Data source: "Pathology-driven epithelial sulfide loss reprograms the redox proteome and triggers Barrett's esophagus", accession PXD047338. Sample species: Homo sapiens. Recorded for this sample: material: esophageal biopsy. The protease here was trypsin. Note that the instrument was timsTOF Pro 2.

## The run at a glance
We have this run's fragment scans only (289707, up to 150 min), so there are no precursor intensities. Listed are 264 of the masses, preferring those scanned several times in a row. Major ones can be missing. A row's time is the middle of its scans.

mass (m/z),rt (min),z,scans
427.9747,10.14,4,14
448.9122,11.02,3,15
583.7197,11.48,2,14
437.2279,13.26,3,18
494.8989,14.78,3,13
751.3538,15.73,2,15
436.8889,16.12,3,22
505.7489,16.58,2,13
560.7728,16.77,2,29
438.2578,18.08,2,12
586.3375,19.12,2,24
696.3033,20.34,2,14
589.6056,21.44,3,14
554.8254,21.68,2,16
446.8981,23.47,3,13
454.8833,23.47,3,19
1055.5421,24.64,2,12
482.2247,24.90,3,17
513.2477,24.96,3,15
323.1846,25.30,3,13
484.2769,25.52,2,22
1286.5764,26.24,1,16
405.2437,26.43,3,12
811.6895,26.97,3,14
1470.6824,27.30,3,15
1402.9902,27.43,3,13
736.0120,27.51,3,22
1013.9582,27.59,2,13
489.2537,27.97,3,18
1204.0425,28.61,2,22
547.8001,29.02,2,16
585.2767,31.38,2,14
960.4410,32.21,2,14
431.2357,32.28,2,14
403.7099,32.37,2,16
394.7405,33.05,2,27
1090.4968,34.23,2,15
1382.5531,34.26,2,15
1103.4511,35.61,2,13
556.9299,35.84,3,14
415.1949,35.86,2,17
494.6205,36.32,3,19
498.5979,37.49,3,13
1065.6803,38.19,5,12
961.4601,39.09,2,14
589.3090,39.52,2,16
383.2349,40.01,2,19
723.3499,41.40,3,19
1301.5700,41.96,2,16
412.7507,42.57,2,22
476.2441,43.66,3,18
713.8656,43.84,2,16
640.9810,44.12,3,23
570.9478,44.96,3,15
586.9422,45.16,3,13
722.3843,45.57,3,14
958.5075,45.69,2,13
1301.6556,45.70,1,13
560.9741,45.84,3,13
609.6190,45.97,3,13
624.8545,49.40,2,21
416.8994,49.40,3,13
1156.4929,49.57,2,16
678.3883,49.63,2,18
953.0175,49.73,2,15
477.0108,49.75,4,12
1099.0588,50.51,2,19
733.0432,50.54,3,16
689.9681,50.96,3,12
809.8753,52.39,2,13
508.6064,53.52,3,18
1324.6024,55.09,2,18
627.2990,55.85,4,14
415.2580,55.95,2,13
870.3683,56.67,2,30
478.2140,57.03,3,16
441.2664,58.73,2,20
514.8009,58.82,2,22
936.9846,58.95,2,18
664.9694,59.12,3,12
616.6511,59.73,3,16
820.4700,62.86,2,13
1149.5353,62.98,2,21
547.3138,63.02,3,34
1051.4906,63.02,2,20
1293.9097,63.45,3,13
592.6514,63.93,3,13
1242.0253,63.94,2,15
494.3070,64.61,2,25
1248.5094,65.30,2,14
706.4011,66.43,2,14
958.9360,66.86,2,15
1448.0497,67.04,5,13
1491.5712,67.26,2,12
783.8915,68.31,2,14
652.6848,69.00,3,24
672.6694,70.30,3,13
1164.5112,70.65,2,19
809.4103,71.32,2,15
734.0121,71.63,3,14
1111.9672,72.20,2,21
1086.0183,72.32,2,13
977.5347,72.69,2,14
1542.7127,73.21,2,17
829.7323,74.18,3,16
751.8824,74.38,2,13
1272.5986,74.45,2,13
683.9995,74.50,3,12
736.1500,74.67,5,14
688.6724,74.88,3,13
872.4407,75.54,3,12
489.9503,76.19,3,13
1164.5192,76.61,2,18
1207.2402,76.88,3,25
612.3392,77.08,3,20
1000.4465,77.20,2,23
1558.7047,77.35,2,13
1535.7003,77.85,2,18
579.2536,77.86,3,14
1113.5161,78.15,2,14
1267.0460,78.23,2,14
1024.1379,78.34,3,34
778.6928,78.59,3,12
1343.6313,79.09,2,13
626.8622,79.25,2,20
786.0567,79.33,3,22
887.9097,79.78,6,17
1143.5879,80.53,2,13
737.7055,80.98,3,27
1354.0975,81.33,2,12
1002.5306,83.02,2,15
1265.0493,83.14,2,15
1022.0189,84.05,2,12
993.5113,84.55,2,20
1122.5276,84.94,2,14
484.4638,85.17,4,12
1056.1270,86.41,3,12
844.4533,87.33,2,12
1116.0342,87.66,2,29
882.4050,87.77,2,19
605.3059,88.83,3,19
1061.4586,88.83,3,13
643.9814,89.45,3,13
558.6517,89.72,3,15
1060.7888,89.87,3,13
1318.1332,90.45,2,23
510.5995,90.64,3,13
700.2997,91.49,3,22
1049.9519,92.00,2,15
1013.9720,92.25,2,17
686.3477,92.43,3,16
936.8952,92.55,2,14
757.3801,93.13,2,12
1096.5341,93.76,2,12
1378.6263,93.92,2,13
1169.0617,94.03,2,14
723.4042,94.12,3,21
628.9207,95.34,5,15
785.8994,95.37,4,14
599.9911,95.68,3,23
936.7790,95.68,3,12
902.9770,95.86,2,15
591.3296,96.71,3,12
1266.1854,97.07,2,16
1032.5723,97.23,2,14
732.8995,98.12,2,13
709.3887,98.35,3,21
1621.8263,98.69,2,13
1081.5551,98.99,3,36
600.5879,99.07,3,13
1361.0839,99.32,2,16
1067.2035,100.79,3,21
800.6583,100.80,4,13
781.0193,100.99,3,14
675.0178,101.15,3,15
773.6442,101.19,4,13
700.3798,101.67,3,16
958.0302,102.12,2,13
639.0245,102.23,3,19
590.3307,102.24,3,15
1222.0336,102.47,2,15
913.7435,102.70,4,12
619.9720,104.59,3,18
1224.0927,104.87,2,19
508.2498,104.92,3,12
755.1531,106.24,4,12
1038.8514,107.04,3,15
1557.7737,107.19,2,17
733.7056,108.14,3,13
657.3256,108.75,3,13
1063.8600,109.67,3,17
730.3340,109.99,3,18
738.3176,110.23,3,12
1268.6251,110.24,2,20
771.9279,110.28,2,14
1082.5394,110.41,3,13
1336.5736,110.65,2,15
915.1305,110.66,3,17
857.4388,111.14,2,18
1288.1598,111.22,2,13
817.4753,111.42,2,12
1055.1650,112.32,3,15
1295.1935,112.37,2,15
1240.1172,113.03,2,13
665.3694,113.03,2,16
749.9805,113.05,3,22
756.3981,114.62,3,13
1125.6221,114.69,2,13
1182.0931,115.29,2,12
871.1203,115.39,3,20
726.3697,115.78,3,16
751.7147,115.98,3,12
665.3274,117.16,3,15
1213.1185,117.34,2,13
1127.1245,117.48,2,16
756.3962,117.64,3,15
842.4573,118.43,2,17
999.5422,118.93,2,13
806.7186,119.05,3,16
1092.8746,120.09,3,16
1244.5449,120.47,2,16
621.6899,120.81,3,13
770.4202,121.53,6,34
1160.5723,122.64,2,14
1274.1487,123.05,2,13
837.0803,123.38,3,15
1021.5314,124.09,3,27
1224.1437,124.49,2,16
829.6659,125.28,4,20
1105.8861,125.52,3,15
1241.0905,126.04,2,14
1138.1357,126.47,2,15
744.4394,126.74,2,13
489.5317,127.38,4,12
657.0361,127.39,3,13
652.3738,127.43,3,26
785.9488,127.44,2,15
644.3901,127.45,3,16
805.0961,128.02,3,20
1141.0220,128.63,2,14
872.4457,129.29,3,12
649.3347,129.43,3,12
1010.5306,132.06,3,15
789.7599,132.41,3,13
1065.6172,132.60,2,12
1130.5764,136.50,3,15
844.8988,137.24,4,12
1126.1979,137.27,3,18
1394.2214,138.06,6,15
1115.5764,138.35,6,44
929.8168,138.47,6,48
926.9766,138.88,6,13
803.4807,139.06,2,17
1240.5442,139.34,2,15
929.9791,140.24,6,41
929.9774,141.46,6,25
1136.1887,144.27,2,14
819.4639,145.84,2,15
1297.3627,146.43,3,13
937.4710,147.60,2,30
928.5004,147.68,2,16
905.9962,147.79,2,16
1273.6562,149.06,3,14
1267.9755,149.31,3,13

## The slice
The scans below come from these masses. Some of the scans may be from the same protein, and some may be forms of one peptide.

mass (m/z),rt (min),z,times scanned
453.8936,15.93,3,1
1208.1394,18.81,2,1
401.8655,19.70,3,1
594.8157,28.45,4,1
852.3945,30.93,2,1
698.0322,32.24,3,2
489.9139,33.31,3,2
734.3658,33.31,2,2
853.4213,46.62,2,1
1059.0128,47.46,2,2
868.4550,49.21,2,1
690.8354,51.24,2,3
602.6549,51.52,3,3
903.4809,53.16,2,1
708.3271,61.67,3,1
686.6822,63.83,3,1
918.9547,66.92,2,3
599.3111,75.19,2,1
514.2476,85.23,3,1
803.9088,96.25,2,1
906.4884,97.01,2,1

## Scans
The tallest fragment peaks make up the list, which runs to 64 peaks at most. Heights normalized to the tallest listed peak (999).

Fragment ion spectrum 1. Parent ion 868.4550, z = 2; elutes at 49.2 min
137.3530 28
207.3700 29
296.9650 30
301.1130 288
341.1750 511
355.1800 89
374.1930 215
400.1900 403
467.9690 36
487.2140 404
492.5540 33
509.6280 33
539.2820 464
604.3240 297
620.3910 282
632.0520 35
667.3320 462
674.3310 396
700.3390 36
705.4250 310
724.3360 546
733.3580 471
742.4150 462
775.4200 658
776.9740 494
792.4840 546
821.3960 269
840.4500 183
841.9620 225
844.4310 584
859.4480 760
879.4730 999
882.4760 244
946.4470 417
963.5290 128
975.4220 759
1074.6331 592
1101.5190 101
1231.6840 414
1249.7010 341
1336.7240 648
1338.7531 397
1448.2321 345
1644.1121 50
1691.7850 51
Best hit: DANVSGTLVSSSTLEKK
Conf.: 0.90
From: PRKC apoptosis WT1 regulator protein (PAWR, Q96IZ0)
Fragment annotation: 879.4730 y8, 859.4480 prec-H2O 2+, 775.4200 y15 2+, 1336.7240 y13, 1231.6840 y12-H2O, 487.2140 b5, 400.1900 b4, 1249.7010 y12, 705.4250 y6, 301.1130 b3, 1101.5190 b12-NH3

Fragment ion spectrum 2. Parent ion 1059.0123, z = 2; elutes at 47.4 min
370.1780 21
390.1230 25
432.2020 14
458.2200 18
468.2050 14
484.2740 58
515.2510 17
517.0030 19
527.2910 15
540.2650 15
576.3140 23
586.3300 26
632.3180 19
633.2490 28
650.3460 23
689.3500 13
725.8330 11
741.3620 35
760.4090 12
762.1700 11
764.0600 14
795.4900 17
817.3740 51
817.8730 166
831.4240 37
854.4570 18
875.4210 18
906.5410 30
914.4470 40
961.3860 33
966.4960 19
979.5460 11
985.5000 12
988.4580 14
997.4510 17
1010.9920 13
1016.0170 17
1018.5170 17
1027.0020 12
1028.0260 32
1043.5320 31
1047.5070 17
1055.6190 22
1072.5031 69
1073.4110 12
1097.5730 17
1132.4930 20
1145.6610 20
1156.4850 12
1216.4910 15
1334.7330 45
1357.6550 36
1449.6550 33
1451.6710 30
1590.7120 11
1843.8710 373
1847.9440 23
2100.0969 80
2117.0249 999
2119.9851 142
Best hit: VSSPLPSPSAM[+15.9949]TDAANSQAAAK
Conf.: 0.90
From: Transcriptional repressor p66-beta (GATAD2B, Q8WXI9)
Fragment annotation: 1843.8710 y19, 484.2740 b5, 817.3740 y17 2+, 831.4240 y9, 1357.6550 b14, 1449.6550 y15, 650.3460 b7-H2O, 515.2510 y11-H2O 2+, 1047.5070 y11, 689.3500 y7, 1027.0020 prec-CH4SO 2+, 760.4090 y8

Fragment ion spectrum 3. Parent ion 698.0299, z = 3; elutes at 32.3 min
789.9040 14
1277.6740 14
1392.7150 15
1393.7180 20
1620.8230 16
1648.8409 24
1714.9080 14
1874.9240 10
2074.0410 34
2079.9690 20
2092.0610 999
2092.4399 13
Best hit: RPLRPQVVTDDDGQAPEAK
Conf.: 0.60
From: Adipocyte plasma membrane-associated protein (APMAP, Q9HDC9), if the peptide is right
Fragment annotation: 1648.8409 b15, 1393.7180 b12 isotope, 1392.7150 b12, 1277.6740 b11, 1874.9240 b17

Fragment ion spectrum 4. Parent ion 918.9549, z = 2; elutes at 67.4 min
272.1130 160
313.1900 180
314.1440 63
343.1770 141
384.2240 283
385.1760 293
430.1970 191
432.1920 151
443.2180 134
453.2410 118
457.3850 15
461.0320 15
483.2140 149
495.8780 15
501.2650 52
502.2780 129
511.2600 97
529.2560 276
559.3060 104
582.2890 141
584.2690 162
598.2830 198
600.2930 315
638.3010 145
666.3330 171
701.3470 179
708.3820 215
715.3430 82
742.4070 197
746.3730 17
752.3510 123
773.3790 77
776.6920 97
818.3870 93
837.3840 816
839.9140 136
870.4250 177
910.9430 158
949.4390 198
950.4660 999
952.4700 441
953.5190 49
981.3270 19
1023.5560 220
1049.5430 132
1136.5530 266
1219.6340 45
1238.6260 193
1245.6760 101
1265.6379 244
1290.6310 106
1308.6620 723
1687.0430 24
Best hit: SAAEAVATSVLTQM[+15.9949]ASQR
Conf.: 0.90
From: Cyclic AMP-dependent transcription factor ATF-7 (ATF7, P17544)
Fragment annotation: 950.4660 y8, 837.3840 y7, 1308.6620 y12, 600.2930 b7, 529.2560 b6, 1136.5530 y10, 430.1970 b5, 701.3470 b8, 582.2890 b7-H2O, 839.9140 y16 2+, 1049.5430 y9, 1290.6310 y12-H2O, 511.2600 b6-H2O, 501.2650 a6, 1219.6340 y11-H2O

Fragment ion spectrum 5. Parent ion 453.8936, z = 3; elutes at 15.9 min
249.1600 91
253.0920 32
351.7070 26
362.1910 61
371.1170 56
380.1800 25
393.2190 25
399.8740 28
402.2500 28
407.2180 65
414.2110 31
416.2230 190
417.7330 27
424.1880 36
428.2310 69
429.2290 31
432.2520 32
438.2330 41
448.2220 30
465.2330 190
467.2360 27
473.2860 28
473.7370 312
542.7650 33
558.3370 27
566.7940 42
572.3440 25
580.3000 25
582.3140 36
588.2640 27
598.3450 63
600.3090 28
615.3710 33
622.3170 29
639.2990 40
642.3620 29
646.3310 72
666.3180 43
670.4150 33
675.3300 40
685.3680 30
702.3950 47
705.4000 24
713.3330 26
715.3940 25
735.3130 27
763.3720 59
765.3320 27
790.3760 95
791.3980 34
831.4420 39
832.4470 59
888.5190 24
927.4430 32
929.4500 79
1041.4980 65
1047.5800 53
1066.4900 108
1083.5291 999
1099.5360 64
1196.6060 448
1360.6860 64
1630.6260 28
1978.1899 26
Best hit: YLHDESGLNRR
Conf.: 0.99
From: Septin-2 (SEPTIN2, Q15019)
Fragment annotation: 1083.5291 y9, 1196.6060 y10, 473.7370 y8 2+, 416.2230 y7 2+, 465.2330 y8-NH3 2+, 1066.4900 y9-NH3, 249.1600 a2, 929.4500 y8-NH3, 428.2310 y3-NH3, 407.2180 y7-H2O 2+, 598.3450 y5-NH3, 702.3950 y6, 831.4420 y7, 615.3710 y5, 253.0920 int. HD, 414.2110 b3, 685.3680 y6-NH3, 448.2220 prec-NH3 3+, 558.3370 y4, 351.7070 y6 2+

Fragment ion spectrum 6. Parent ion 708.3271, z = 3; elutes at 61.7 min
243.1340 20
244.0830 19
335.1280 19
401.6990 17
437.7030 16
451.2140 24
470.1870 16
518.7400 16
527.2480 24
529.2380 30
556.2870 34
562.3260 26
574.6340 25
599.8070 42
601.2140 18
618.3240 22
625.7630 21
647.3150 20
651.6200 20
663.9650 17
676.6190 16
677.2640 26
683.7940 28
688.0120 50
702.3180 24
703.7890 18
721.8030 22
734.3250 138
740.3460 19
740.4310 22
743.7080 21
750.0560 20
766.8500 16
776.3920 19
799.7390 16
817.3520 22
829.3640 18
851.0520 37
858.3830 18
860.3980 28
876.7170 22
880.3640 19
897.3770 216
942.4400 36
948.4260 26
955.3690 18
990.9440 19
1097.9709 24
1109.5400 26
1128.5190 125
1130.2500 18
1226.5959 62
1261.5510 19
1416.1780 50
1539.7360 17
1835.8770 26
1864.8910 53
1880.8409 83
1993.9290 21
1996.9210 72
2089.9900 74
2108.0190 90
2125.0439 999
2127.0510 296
Best hit: ELGLREENEGVYN[+0.9840]GSWGGR
Conf.: 0.40
From: Alpha-aminoadipic semialdehyde dehydrogenase (ALDH7A1, P49419), if the peptide is right
Fragment annotation: 897.3770 y8, 734.3250 y7, 1880.8409 y17, 1226.5959 b11, 1109.5400 b10-H2O, 527.2480 y10 2+, 702.3180 prec-H2O 3+, 1993.9290 y18, 243.1340 b2, 880.3640 y8-NH3

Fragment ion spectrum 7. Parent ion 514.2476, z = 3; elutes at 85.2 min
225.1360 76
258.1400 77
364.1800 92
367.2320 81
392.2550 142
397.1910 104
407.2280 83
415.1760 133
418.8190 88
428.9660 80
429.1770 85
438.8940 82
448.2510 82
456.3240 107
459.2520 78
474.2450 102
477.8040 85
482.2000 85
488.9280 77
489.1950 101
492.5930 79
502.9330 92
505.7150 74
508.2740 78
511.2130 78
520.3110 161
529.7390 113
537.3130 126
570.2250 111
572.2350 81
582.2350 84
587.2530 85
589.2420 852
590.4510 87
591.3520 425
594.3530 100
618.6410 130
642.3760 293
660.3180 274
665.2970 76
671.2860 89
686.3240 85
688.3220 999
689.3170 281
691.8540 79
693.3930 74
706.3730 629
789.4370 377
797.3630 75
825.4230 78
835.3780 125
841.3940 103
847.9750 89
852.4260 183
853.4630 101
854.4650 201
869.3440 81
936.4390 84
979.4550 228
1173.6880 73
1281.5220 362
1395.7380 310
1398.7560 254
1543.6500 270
Best hit: KETDDVFDALM[+15.9949]LK
Conf.: 0.90
From: Grainyhead-like protein 2 homolog (GRHL2, Q6ISB3)
Fragment annotation: 688.3220 b6, 589.2420 b5, 706.3730 y6, 591.3520 y5, 642.3760 y6-CH4SO, 689.3170 b12-NH3 2+, 660.3180 a6, 520.3110 y4, 835.3780 b7, 671.2860 b6-NH3, 407.2280 y3, 258.1400 b2

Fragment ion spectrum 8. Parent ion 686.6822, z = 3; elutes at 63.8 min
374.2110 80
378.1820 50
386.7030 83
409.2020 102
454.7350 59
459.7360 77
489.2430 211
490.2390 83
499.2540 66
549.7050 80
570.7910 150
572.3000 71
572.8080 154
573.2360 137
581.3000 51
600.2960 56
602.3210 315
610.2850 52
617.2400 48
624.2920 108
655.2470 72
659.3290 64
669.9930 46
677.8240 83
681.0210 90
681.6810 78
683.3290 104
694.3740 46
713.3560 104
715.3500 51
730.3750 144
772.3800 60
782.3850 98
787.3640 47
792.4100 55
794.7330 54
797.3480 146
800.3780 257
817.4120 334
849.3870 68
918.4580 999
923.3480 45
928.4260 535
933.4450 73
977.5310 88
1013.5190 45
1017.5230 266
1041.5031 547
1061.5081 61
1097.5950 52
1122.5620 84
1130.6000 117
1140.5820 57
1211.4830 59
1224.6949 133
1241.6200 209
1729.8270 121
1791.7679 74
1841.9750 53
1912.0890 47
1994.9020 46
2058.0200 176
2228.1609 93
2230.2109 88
Best hit: DGRPM[+15.9949]NIQLVTSQIDAQR
Conf.: 0.80
Could also be: DGRP[+15.9949]MNIQLVTSQIDAQR - 0.15
These differ only in where the modification sits.
From: THO complex subunit 4 (ALYREF, Q86V81)
Fragment annotation (best match): 918.4580 y8, 1041.5031 b9, 928.4260 b8, 817.4120 y7, 602.3210 y5, 1017.5230 y9, 800.3780 b7, 489.2430 y4, 1241.6200 b11, 2058.0200 prec, 570.7910 b10 2+, 730.3750 y6, 573.2360 b5, 1130.6000 y10, 713.3560 y6-NH3, 409.2020 y7 2+, 1122.5620 b10-H2O, 374.2110 y3, 459.7360 y8 2+, 933.4450 b17-H2O 2+, 1140.5820 b10, 1013.5190 a9

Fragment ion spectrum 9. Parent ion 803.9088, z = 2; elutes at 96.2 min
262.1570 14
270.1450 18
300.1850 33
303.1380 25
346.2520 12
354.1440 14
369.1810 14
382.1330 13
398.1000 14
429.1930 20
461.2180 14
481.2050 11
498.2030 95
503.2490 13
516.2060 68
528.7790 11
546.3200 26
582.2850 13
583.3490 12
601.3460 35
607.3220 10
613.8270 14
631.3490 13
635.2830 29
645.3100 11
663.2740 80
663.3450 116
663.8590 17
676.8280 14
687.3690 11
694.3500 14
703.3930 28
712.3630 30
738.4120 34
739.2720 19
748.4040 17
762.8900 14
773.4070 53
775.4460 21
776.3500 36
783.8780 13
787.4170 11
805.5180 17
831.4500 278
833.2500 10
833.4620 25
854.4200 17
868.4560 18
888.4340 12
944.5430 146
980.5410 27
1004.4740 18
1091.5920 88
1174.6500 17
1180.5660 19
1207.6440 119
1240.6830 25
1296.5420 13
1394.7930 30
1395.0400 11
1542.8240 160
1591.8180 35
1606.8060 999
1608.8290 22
Best hit: [-17.0265]-QAVSM[+15.9949]FLGAVEEAKK
Conf.: 0.99
From: Alpha-aminoadipic semialdehyde dehydrogenase (ALDH7A1, P49419)
Fragment annotation: 1606.8060 prec, 831.4500 y8, 944.5430 y9, 663.3450 y12 2+, 498.2030 b5-H2O, 1091.5920 y10, 663.2740 b6, 516.2060 b5, 776.3500 b7, 712.3630 b7-CH4SO, 635.2830 a6, 703.3930 y6, 429.1930 int. AVEE, 748.4040 y14 2+, 369.1810 b4, 481.2050 int. VSM[+15.9949]F

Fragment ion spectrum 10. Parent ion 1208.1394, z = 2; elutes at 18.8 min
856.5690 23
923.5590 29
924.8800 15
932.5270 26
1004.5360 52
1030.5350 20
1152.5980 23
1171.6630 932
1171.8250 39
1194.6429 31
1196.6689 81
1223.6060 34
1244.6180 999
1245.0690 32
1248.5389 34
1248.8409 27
Best hit: NLSNLTINASSESVSPLSEALLR
Conf.: 0.60
From: Developmental pluripotency-associated protein 3 (DPPA3, Q6W0C5), if the peptide is right
Fragment annotation: 1244.6180 b12, 1171.6630 y11

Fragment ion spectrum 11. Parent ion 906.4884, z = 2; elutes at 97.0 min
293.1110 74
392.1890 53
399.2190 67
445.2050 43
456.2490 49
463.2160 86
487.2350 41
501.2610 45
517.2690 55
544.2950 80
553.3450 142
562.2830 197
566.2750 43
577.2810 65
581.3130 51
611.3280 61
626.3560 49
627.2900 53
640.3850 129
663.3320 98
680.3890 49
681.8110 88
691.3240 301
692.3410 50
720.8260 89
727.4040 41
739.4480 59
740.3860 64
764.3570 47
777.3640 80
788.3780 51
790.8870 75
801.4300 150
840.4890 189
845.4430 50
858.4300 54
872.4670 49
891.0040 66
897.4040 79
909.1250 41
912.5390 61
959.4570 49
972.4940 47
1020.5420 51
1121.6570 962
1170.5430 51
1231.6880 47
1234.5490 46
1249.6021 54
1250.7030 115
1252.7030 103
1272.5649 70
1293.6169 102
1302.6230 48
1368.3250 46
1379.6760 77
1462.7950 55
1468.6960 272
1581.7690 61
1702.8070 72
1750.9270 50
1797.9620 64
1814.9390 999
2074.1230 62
Best hit: EYVAVEPLATVSPPLAR
Conf.: 0.99
From: Phospholipase D2 (PLD2, O14939)
Fragment annotation: 1121.6570 y11, 691.3240 b6, 562.2830 b5, 840.4890 y8, 553.3450 y5, 1250.7030 y12, 663.3320 a6, 463.2160 b4, 293.1110 b2, 399.2190 int. VAVE, 739.4480 y7, 788.3780 b7, 972.4940 b9, 445.2050 b4-H2O

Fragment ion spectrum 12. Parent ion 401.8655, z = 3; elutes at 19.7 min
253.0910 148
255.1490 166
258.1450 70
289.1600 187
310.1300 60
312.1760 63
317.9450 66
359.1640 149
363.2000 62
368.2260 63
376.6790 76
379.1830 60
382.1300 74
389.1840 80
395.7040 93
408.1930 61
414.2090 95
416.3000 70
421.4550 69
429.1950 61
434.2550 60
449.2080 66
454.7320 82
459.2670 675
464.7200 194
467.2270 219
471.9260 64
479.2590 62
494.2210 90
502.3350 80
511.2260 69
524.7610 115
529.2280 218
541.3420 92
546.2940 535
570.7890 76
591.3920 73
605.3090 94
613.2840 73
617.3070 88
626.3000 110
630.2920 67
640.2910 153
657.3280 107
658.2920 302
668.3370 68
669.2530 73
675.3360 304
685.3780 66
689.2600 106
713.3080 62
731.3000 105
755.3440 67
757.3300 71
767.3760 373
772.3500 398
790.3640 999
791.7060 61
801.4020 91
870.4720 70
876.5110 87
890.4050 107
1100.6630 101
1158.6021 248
Best hit: YLHDESGLNR
Conf.: 0.90
From: Septin-2 (SEPTIN2, Q15019)
Fragment annotation: 790.3640 y7, 459.2670 y4, 546.2940 y5, 772.3500 y7-H2O, 675.3360 y6, 658.2920 b5, 529.2280 b4, 289.1600 y2, 253.0910 int. HD, 657.3280 y6-H2O, 414.2090 b3, 382.1300 int. HDE, 258.1450 int. SGL, 511.2260 b4-H2O, 449.2080 b8-H2O 2+

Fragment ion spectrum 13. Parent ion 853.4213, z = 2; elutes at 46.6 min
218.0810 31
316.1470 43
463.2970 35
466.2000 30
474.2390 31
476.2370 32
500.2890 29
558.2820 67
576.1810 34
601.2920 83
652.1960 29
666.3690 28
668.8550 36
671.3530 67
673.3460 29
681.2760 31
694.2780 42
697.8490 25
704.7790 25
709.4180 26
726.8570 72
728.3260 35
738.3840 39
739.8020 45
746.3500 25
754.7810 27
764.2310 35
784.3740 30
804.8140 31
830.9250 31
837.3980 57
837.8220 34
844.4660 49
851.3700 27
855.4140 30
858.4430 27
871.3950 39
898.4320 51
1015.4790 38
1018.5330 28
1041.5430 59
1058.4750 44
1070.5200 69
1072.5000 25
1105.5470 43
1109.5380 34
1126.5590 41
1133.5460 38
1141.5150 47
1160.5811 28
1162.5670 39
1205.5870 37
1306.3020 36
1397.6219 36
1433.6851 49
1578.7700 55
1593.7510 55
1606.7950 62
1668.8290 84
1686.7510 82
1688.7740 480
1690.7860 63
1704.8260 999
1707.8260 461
Best hit: NSATQVSTM[+15.9949]VLGPEQK
Conf.: 0.90
From: Isoform 3 of Natural resistance-associated macrophage protein 2 (SLC11A2, P49281-3)
Fragment annotation: 601.2920 b6, 558.2820 y5, 1105.5470 y10, 1205.5870 b12, 1018.5330 y9

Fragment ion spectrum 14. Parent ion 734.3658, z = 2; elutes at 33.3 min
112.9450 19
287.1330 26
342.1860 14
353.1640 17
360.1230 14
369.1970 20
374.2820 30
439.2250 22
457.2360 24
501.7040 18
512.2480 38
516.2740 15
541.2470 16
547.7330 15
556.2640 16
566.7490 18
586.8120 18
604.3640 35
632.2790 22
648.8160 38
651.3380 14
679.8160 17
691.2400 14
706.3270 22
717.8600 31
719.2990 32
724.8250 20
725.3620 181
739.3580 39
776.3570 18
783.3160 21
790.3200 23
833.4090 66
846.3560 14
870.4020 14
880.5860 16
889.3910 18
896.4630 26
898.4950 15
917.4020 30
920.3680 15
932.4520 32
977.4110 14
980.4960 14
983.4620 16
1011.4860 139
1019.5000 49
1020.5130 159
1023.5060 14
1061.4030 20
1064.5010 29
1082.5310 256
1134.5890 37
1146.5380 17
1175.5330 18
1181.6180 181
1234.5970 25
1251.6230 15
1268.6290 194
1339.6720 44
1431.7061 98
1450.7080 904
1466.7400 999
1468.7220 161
Best hit: QASVADYEETVKK
Conf.: 0.99
From: Alpha-aminoadipic semialdehyde dehydrogenase (ALDH7A1, P49419)
Fragment annotation: 1082.5310 y9, 1268.6290 y11, 725.3620 prec-H2O 2+, 1181.6180 y10, 1011.4860 y8, 1339.6720 y12, 604.3640 y5, 374.2820 y3, 1064.5010 y9-H2O, 896.4630 y7, 287.1330 b3, 457.2360 b5, 439.2250 b5-H2O, 1175.5330 b11-H2O, 1251.6230 y11-NH3, 846.3560 b8-H2O

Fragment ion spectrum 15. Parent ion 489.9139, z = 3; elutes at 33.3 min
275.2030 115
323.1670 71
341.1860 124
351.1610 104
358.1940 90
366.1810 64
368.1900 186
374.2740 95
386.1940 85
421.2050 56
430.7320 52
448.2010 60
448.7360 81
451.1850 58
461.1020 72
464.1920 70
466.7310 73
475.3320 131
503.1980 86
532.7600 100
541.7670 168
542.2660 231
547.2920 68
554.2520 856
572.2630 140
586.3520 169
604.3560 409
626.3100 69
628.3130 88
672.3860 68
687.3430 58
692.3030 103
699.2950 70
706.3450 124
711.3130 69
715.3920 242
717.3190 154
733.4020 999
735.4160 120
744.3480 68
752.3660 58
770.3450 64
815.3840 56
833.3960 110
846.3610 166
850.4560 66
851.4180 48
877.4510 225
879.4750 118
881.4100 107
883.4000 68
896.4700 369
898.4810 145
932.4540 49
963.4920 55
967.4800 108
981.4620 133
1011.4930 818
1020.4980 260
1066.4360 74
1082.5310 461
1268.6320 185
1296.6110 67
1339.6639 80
The same neutral mass as scan 14, at another charge and at about the same time. Shared peaks include that scan's y3, y5, y7, y8, y9, y11 and y12.
Best hit: QASVADYEETVKK
Conf.: 0.99
From: Alpha-aminoadipic semialdehyde dehydrogenase (ALDH7A1, P49419)
Fragment annotation: 733.4020 y6, 554.2520 b6-H2O, 1011.4930 y8, 1082.5310 y9, 604.3560 y5, 896.4700 y7, 715.3920 y6-H2O, 368.1900 b4-H2O, 1268.6320 y11, 586.3520 y5-H2O, 541.7670 y9 2+, 846.3610 b8-H2O, 717.3190 b7-H2O, 572.2630 b6, 275.2030 y2, 532.7600 y9-H2O 2+, 374.2740 y3, 448.7360 y7 2+, 1339.6639 y12, 626.3100 y11-NH3 2+

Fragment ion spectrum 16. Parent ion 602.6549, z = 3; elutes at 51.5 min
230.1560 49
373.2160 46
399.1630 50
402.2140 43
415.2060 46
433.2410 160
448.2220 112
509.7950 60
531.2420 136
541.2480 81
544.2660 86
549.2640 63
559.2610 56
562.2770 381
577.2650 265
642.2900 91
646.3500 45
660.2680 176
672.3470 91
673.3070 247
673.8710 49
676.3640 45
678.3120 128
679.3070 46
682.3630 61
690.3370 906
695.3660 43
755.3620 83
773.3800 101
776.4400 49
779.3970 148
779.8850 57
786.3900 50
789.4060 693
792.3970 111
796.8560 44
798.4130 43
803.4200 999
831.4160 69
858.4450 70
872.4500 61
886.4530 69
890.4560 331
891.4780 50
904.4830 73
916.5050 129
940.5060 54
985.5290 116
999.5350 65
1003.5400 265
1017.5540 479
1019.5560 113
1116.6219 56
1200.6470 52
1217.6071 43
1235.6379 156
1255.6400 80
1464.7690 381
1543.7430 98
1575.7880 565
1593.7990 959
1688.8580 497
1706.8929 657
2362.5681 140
Best hit: LEVINSFLTDASQGRR
Conf.: 0.85
From: Protein LRATD2 (LRATD2, Q96KN1)
Fragment annotation: 803.4200 b7, 789.4060 y7, 1017.5540 b9, 1464.7690 y13, 890.4560 y8, 1003.5400 y9, 916.5050 b8, 985.5290 y9-H2O, 999.5350 b9-H2O, 872.4500 y8-H2O, 786.3900 b7-NH3

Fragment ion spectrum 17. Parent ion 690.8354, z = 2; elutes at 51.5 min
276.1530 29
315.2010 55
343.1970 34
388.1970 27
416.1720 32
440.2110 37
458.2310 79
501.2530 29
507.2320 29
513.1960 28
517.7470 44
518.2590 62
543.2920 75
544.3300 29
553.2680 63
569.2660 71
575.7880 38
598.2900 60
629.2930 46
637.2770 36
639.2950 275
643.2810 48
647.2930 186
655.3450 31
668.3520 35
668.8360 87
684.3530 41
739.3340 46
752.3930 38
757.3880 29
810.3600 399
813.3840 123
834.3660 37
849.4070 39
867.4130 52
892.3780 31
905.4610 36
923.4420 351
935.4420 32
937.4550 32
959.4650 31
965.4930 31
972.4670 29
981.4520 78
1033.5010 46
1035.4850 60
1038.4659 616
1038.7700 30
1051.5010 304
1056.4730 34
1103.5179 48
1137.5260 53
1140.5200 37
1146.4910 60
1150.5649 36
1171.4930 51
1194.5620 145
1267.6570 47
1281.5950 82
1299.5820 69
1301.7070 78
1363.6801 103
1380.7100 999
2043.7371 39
Best hit: ETVQLYEDEVR
Conf.: 0.99
From: Synemin (SYNM, O15061)
Fragment annotation: 810.3600 y6, 923.4420 y7, 1051.5010 y8, 647.2930 y5, 518.2590 y4, 629.2930 y5-H2O, 1033.5010 y8-H2O, 517.7470 y8-NH3 2+, 575.7880 y9 2+, 440.2110 b4-H2O, 1150.5649 y9

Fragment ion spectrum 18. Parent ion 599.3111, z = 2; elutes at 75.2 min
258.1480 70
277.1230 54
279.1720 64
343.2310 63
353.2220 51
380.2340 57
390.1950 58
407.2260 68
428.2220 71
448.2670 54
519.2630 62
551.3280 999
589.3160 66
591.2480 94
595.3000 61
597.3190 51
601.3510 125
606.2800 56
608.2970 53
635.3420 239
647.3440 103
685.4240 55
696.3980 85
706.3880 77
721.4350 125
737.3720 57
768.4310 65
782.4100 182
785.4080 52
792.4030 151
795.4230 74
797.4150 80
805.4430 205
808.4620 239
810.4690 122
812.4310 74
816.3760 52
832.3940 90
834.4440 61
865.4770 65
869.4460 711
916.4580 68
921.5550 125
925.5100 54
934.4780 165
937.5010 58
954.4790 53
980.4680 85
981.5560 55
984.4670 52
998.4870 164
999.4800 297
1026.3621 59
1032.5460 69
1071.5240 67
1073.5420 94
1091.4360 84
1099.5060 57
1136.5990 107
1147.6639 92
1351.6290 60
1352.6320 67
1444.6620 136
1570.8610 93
Best hit: no confident match

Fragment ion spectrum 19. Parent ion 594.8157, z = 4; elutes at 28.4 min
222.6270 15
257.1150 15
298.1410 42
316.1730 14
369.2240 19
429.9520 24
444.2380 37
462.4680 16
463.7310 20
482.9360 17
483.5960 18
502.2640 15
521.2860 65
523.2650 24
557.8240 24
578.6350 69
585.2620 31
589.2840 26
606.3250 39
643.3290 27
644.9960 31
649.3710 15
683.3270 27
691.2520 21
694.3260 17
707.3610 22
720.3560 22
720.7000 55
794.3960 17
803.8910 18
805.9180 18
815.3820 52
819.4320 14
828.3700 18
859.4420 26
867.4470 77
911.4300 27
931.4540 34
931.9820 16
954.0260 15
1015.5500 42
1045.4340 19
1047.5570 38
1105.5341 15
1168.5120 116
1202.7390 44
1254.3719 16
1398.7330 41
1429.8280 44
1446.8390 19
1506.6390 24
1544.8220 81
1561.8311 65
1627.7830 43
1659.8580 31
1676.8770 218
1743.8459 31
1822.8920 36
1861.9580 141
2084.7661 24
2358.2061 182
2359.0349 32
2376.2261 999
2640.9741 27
Best hit: QRRPLRPQVVTDDDGQAPEAK
Conf.: 0.90
From: Adipocyte plasma membrane-associated protein (APMAP, Q9HDC9)
Fragment annotation: 2376.2261 prec, 1676.8770 b14, 1861.9580 b16, 1544.8220 b13-NH3, 867.4470 b15 2+, 578.6350 b15 3+, 1561.8311 b13, 521.2860 b13 3+, 815.3820 y8, 1429.8280 b12-NH3, 1015.5500 b18 2+, 444.2380 y4, 1659.8580 b14-NH3, 644.9960 b17 3+, 643.3290 y6, 683.3270 y7-NH3, 911.4300 y17-NH3 2+, 557.8240 b9-NH3 2+, 720.3560 b19 3+, 1045.4340 y10, 1446.8390 b12, 482.9360 b12 3+, 222.6270 y4 2+

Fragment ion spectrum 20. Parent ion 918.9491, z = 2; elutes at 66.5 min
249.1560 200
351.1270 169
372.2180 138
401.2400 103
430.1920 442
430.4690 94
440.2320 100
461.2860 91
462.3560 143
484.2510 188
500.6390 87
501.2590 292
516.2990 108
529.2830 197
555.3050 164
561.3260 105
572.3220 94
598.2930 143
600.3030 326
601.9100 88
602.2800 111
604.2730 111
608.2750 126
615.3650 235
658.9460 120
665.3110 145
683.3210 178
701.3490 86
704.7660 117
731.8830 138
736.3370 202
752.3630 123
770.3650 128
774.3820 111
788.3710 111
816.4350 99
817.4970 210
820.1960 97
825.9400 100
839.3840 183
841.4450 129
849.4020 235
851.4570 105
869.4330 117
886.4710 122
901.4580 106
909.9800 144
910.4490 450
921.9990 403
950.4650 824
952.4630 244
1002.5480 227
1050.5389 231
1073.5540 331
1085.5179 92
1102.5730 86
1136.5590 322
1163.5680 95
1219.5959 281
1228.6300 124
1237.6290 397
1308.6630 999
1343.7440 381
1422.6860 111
Same precursor as scan 4. Recurring here: scan 4's b5, b7, b8, y8, y10 and y12.
Best hit: SAAEAVATSVLTQM[+15.9949]ASQR
Conf.: 0.90
From: Cyclic AMP-dependent transcription factor ATF-7 (ATF7, P17544)
Fragment annotation: 1308.6630 y12, 950.4650 y8, 910.4490 prec-NH3 2+, 430.1920 b5, 1237.6290 y11, 600.3030 b7, 1136.5590 y10, 1219.5959 y11-H2O, 736.3370 y6, 770.3650 b9-H2O, 608.2750 y5, 886.4710 y8-CH4SO, 869.4330 b10-H2O, 788.3710 b9, 401.2400 int. TSVL, 701.3490 b8

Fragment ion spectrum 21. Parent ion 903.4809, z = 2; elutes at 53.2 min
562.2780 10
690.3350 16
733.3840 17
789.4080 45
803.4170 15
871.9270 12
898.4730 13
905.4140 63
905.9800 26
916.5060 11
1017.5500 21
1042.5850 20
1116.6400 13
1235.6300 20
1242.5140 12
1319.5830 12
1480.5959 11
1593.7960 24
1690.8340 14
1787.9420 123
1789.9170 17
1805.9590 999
The same neutral mass as scan 16, at another charge, but 2 min later. Recurring here: that scan's b7, b8, b9 and y7.
Best hit: LEVINSFLTDASQGRR
Conf.: 0.60
From: Protein LRATD2 (LRATD2, Q96KN1), if the peptide is right
Fragment annotation: 1805.9590 prec, 789.4080 y7, 1017.5500 b9, 803.4170 b7, 916.5060 b8

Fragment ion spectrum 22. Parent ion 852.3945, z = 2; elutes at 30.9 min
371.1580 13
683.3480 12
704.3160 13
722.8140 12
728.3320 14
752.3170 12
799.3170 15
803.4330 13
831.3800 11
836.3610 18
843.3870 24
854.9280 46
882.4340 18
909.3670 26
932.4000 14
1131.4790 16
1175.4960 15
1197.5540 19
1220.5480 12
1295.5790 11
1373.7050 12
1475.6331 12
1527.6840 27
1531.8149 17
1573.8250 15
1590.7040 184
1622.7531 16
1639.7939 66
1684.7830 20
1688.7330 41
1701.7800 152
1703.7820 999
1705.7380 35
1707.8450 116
Best hit: IPGTDAQAQAEDM[+15.9949]NVK
Conf.: 0.90
From: Mitotic deacetylase-associated SANT domain protein (MIDEAS, Q6PJG2)
Fragment annotation: 1590.7040 y15, 843.3870 prec-H2O 2+, 1197.5540 b12, 882.4340 b9, 932.4000 y8-H2O, 683.3480 b7, 1475.6331 y14-H2O, 1220.5480 y11

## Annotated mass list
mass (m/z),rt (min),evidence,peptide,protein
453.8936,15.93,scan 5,YLHDESGLNRR,SEPTIN2
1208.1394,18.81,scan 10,NLSNLTINASSESVSPLSEALLR (uncertain),"DPPA3, if the peptide is right"
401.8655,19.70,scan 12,YLHDESGLNR,SEPTIN2
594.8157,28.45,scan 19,QRRPLRPQVVTDDDGQAPEAK,APMAP
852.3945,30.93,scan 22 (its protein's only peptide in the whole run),IPGTDAQAQAEDM[+15.9949]NVK,MIDEAS (rests on one peptide)
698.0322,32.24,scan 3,RPLRPQVVTDDDGQAPEAK (uncertain),"APMAP, if the peptide is right"
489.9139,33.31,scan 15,QASVADYEETVKK,ALDH7A1
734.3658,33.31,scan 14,QASVADYEETVKK,ALDH7A1
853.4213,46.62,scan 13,NSATQVSTM[+15.9949]VLGPEQK,SLC11A2
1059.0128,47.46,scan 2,VSSPLPSPSAM[+15.9949]TDAANSQAAAK,GATAD2B
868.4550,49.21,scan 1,DANVSGTLVSSSTLEKK,PAWR
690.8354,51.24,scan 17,ETVQLYEDEVR,SYNM
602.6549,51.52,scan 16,LEVINSFLTDASQGRR,LRATD2
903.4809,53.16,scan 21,LEVINSFLTDASQGRR (uncertain),"LRATD2, if the peptide is right"
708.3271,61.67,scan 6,ELGLREENEGVYN[+0.9840]GSWGGR (only a guess),"ALDH7A1, if the peptide is right"
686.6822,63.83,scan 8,DGRPM[+15.9949]NIQLVTSQIDAQR (site uncertain),ALYREF
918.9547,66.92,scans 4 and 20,SAAEAVATSVLTQM[+15.9949]ASQR,ATF7
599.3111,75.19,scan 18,not assigned,-
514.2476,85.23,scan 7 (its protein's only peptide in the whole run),KETDDVFDALM[+15.9949]LK,GRHL2 (rests on one peptide)
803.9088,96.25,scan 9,[-17.0265]-QAVSM[+15.9949]FLGAVEEAKK,ALDH7A1
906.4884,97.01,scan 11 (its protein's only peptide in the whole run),EYVAVEPLATVSPPLAR,PLD2 (rests on one peptide)

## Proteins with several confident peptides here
- Scans 5 and 12: 2 peptides of Septin-2 (SEPTIN2, Q15019). These scans cover residues 129-139 of its 361 residues.
- Scans 9, 14 and 15: 2 peptides of Alpha-aminoadipic semialdehyde dehydrogenase (ALDH7A1, P49419). These scans cover residues 82-94 and 376-390 of its 539 residues. Scan 6 may belong here too.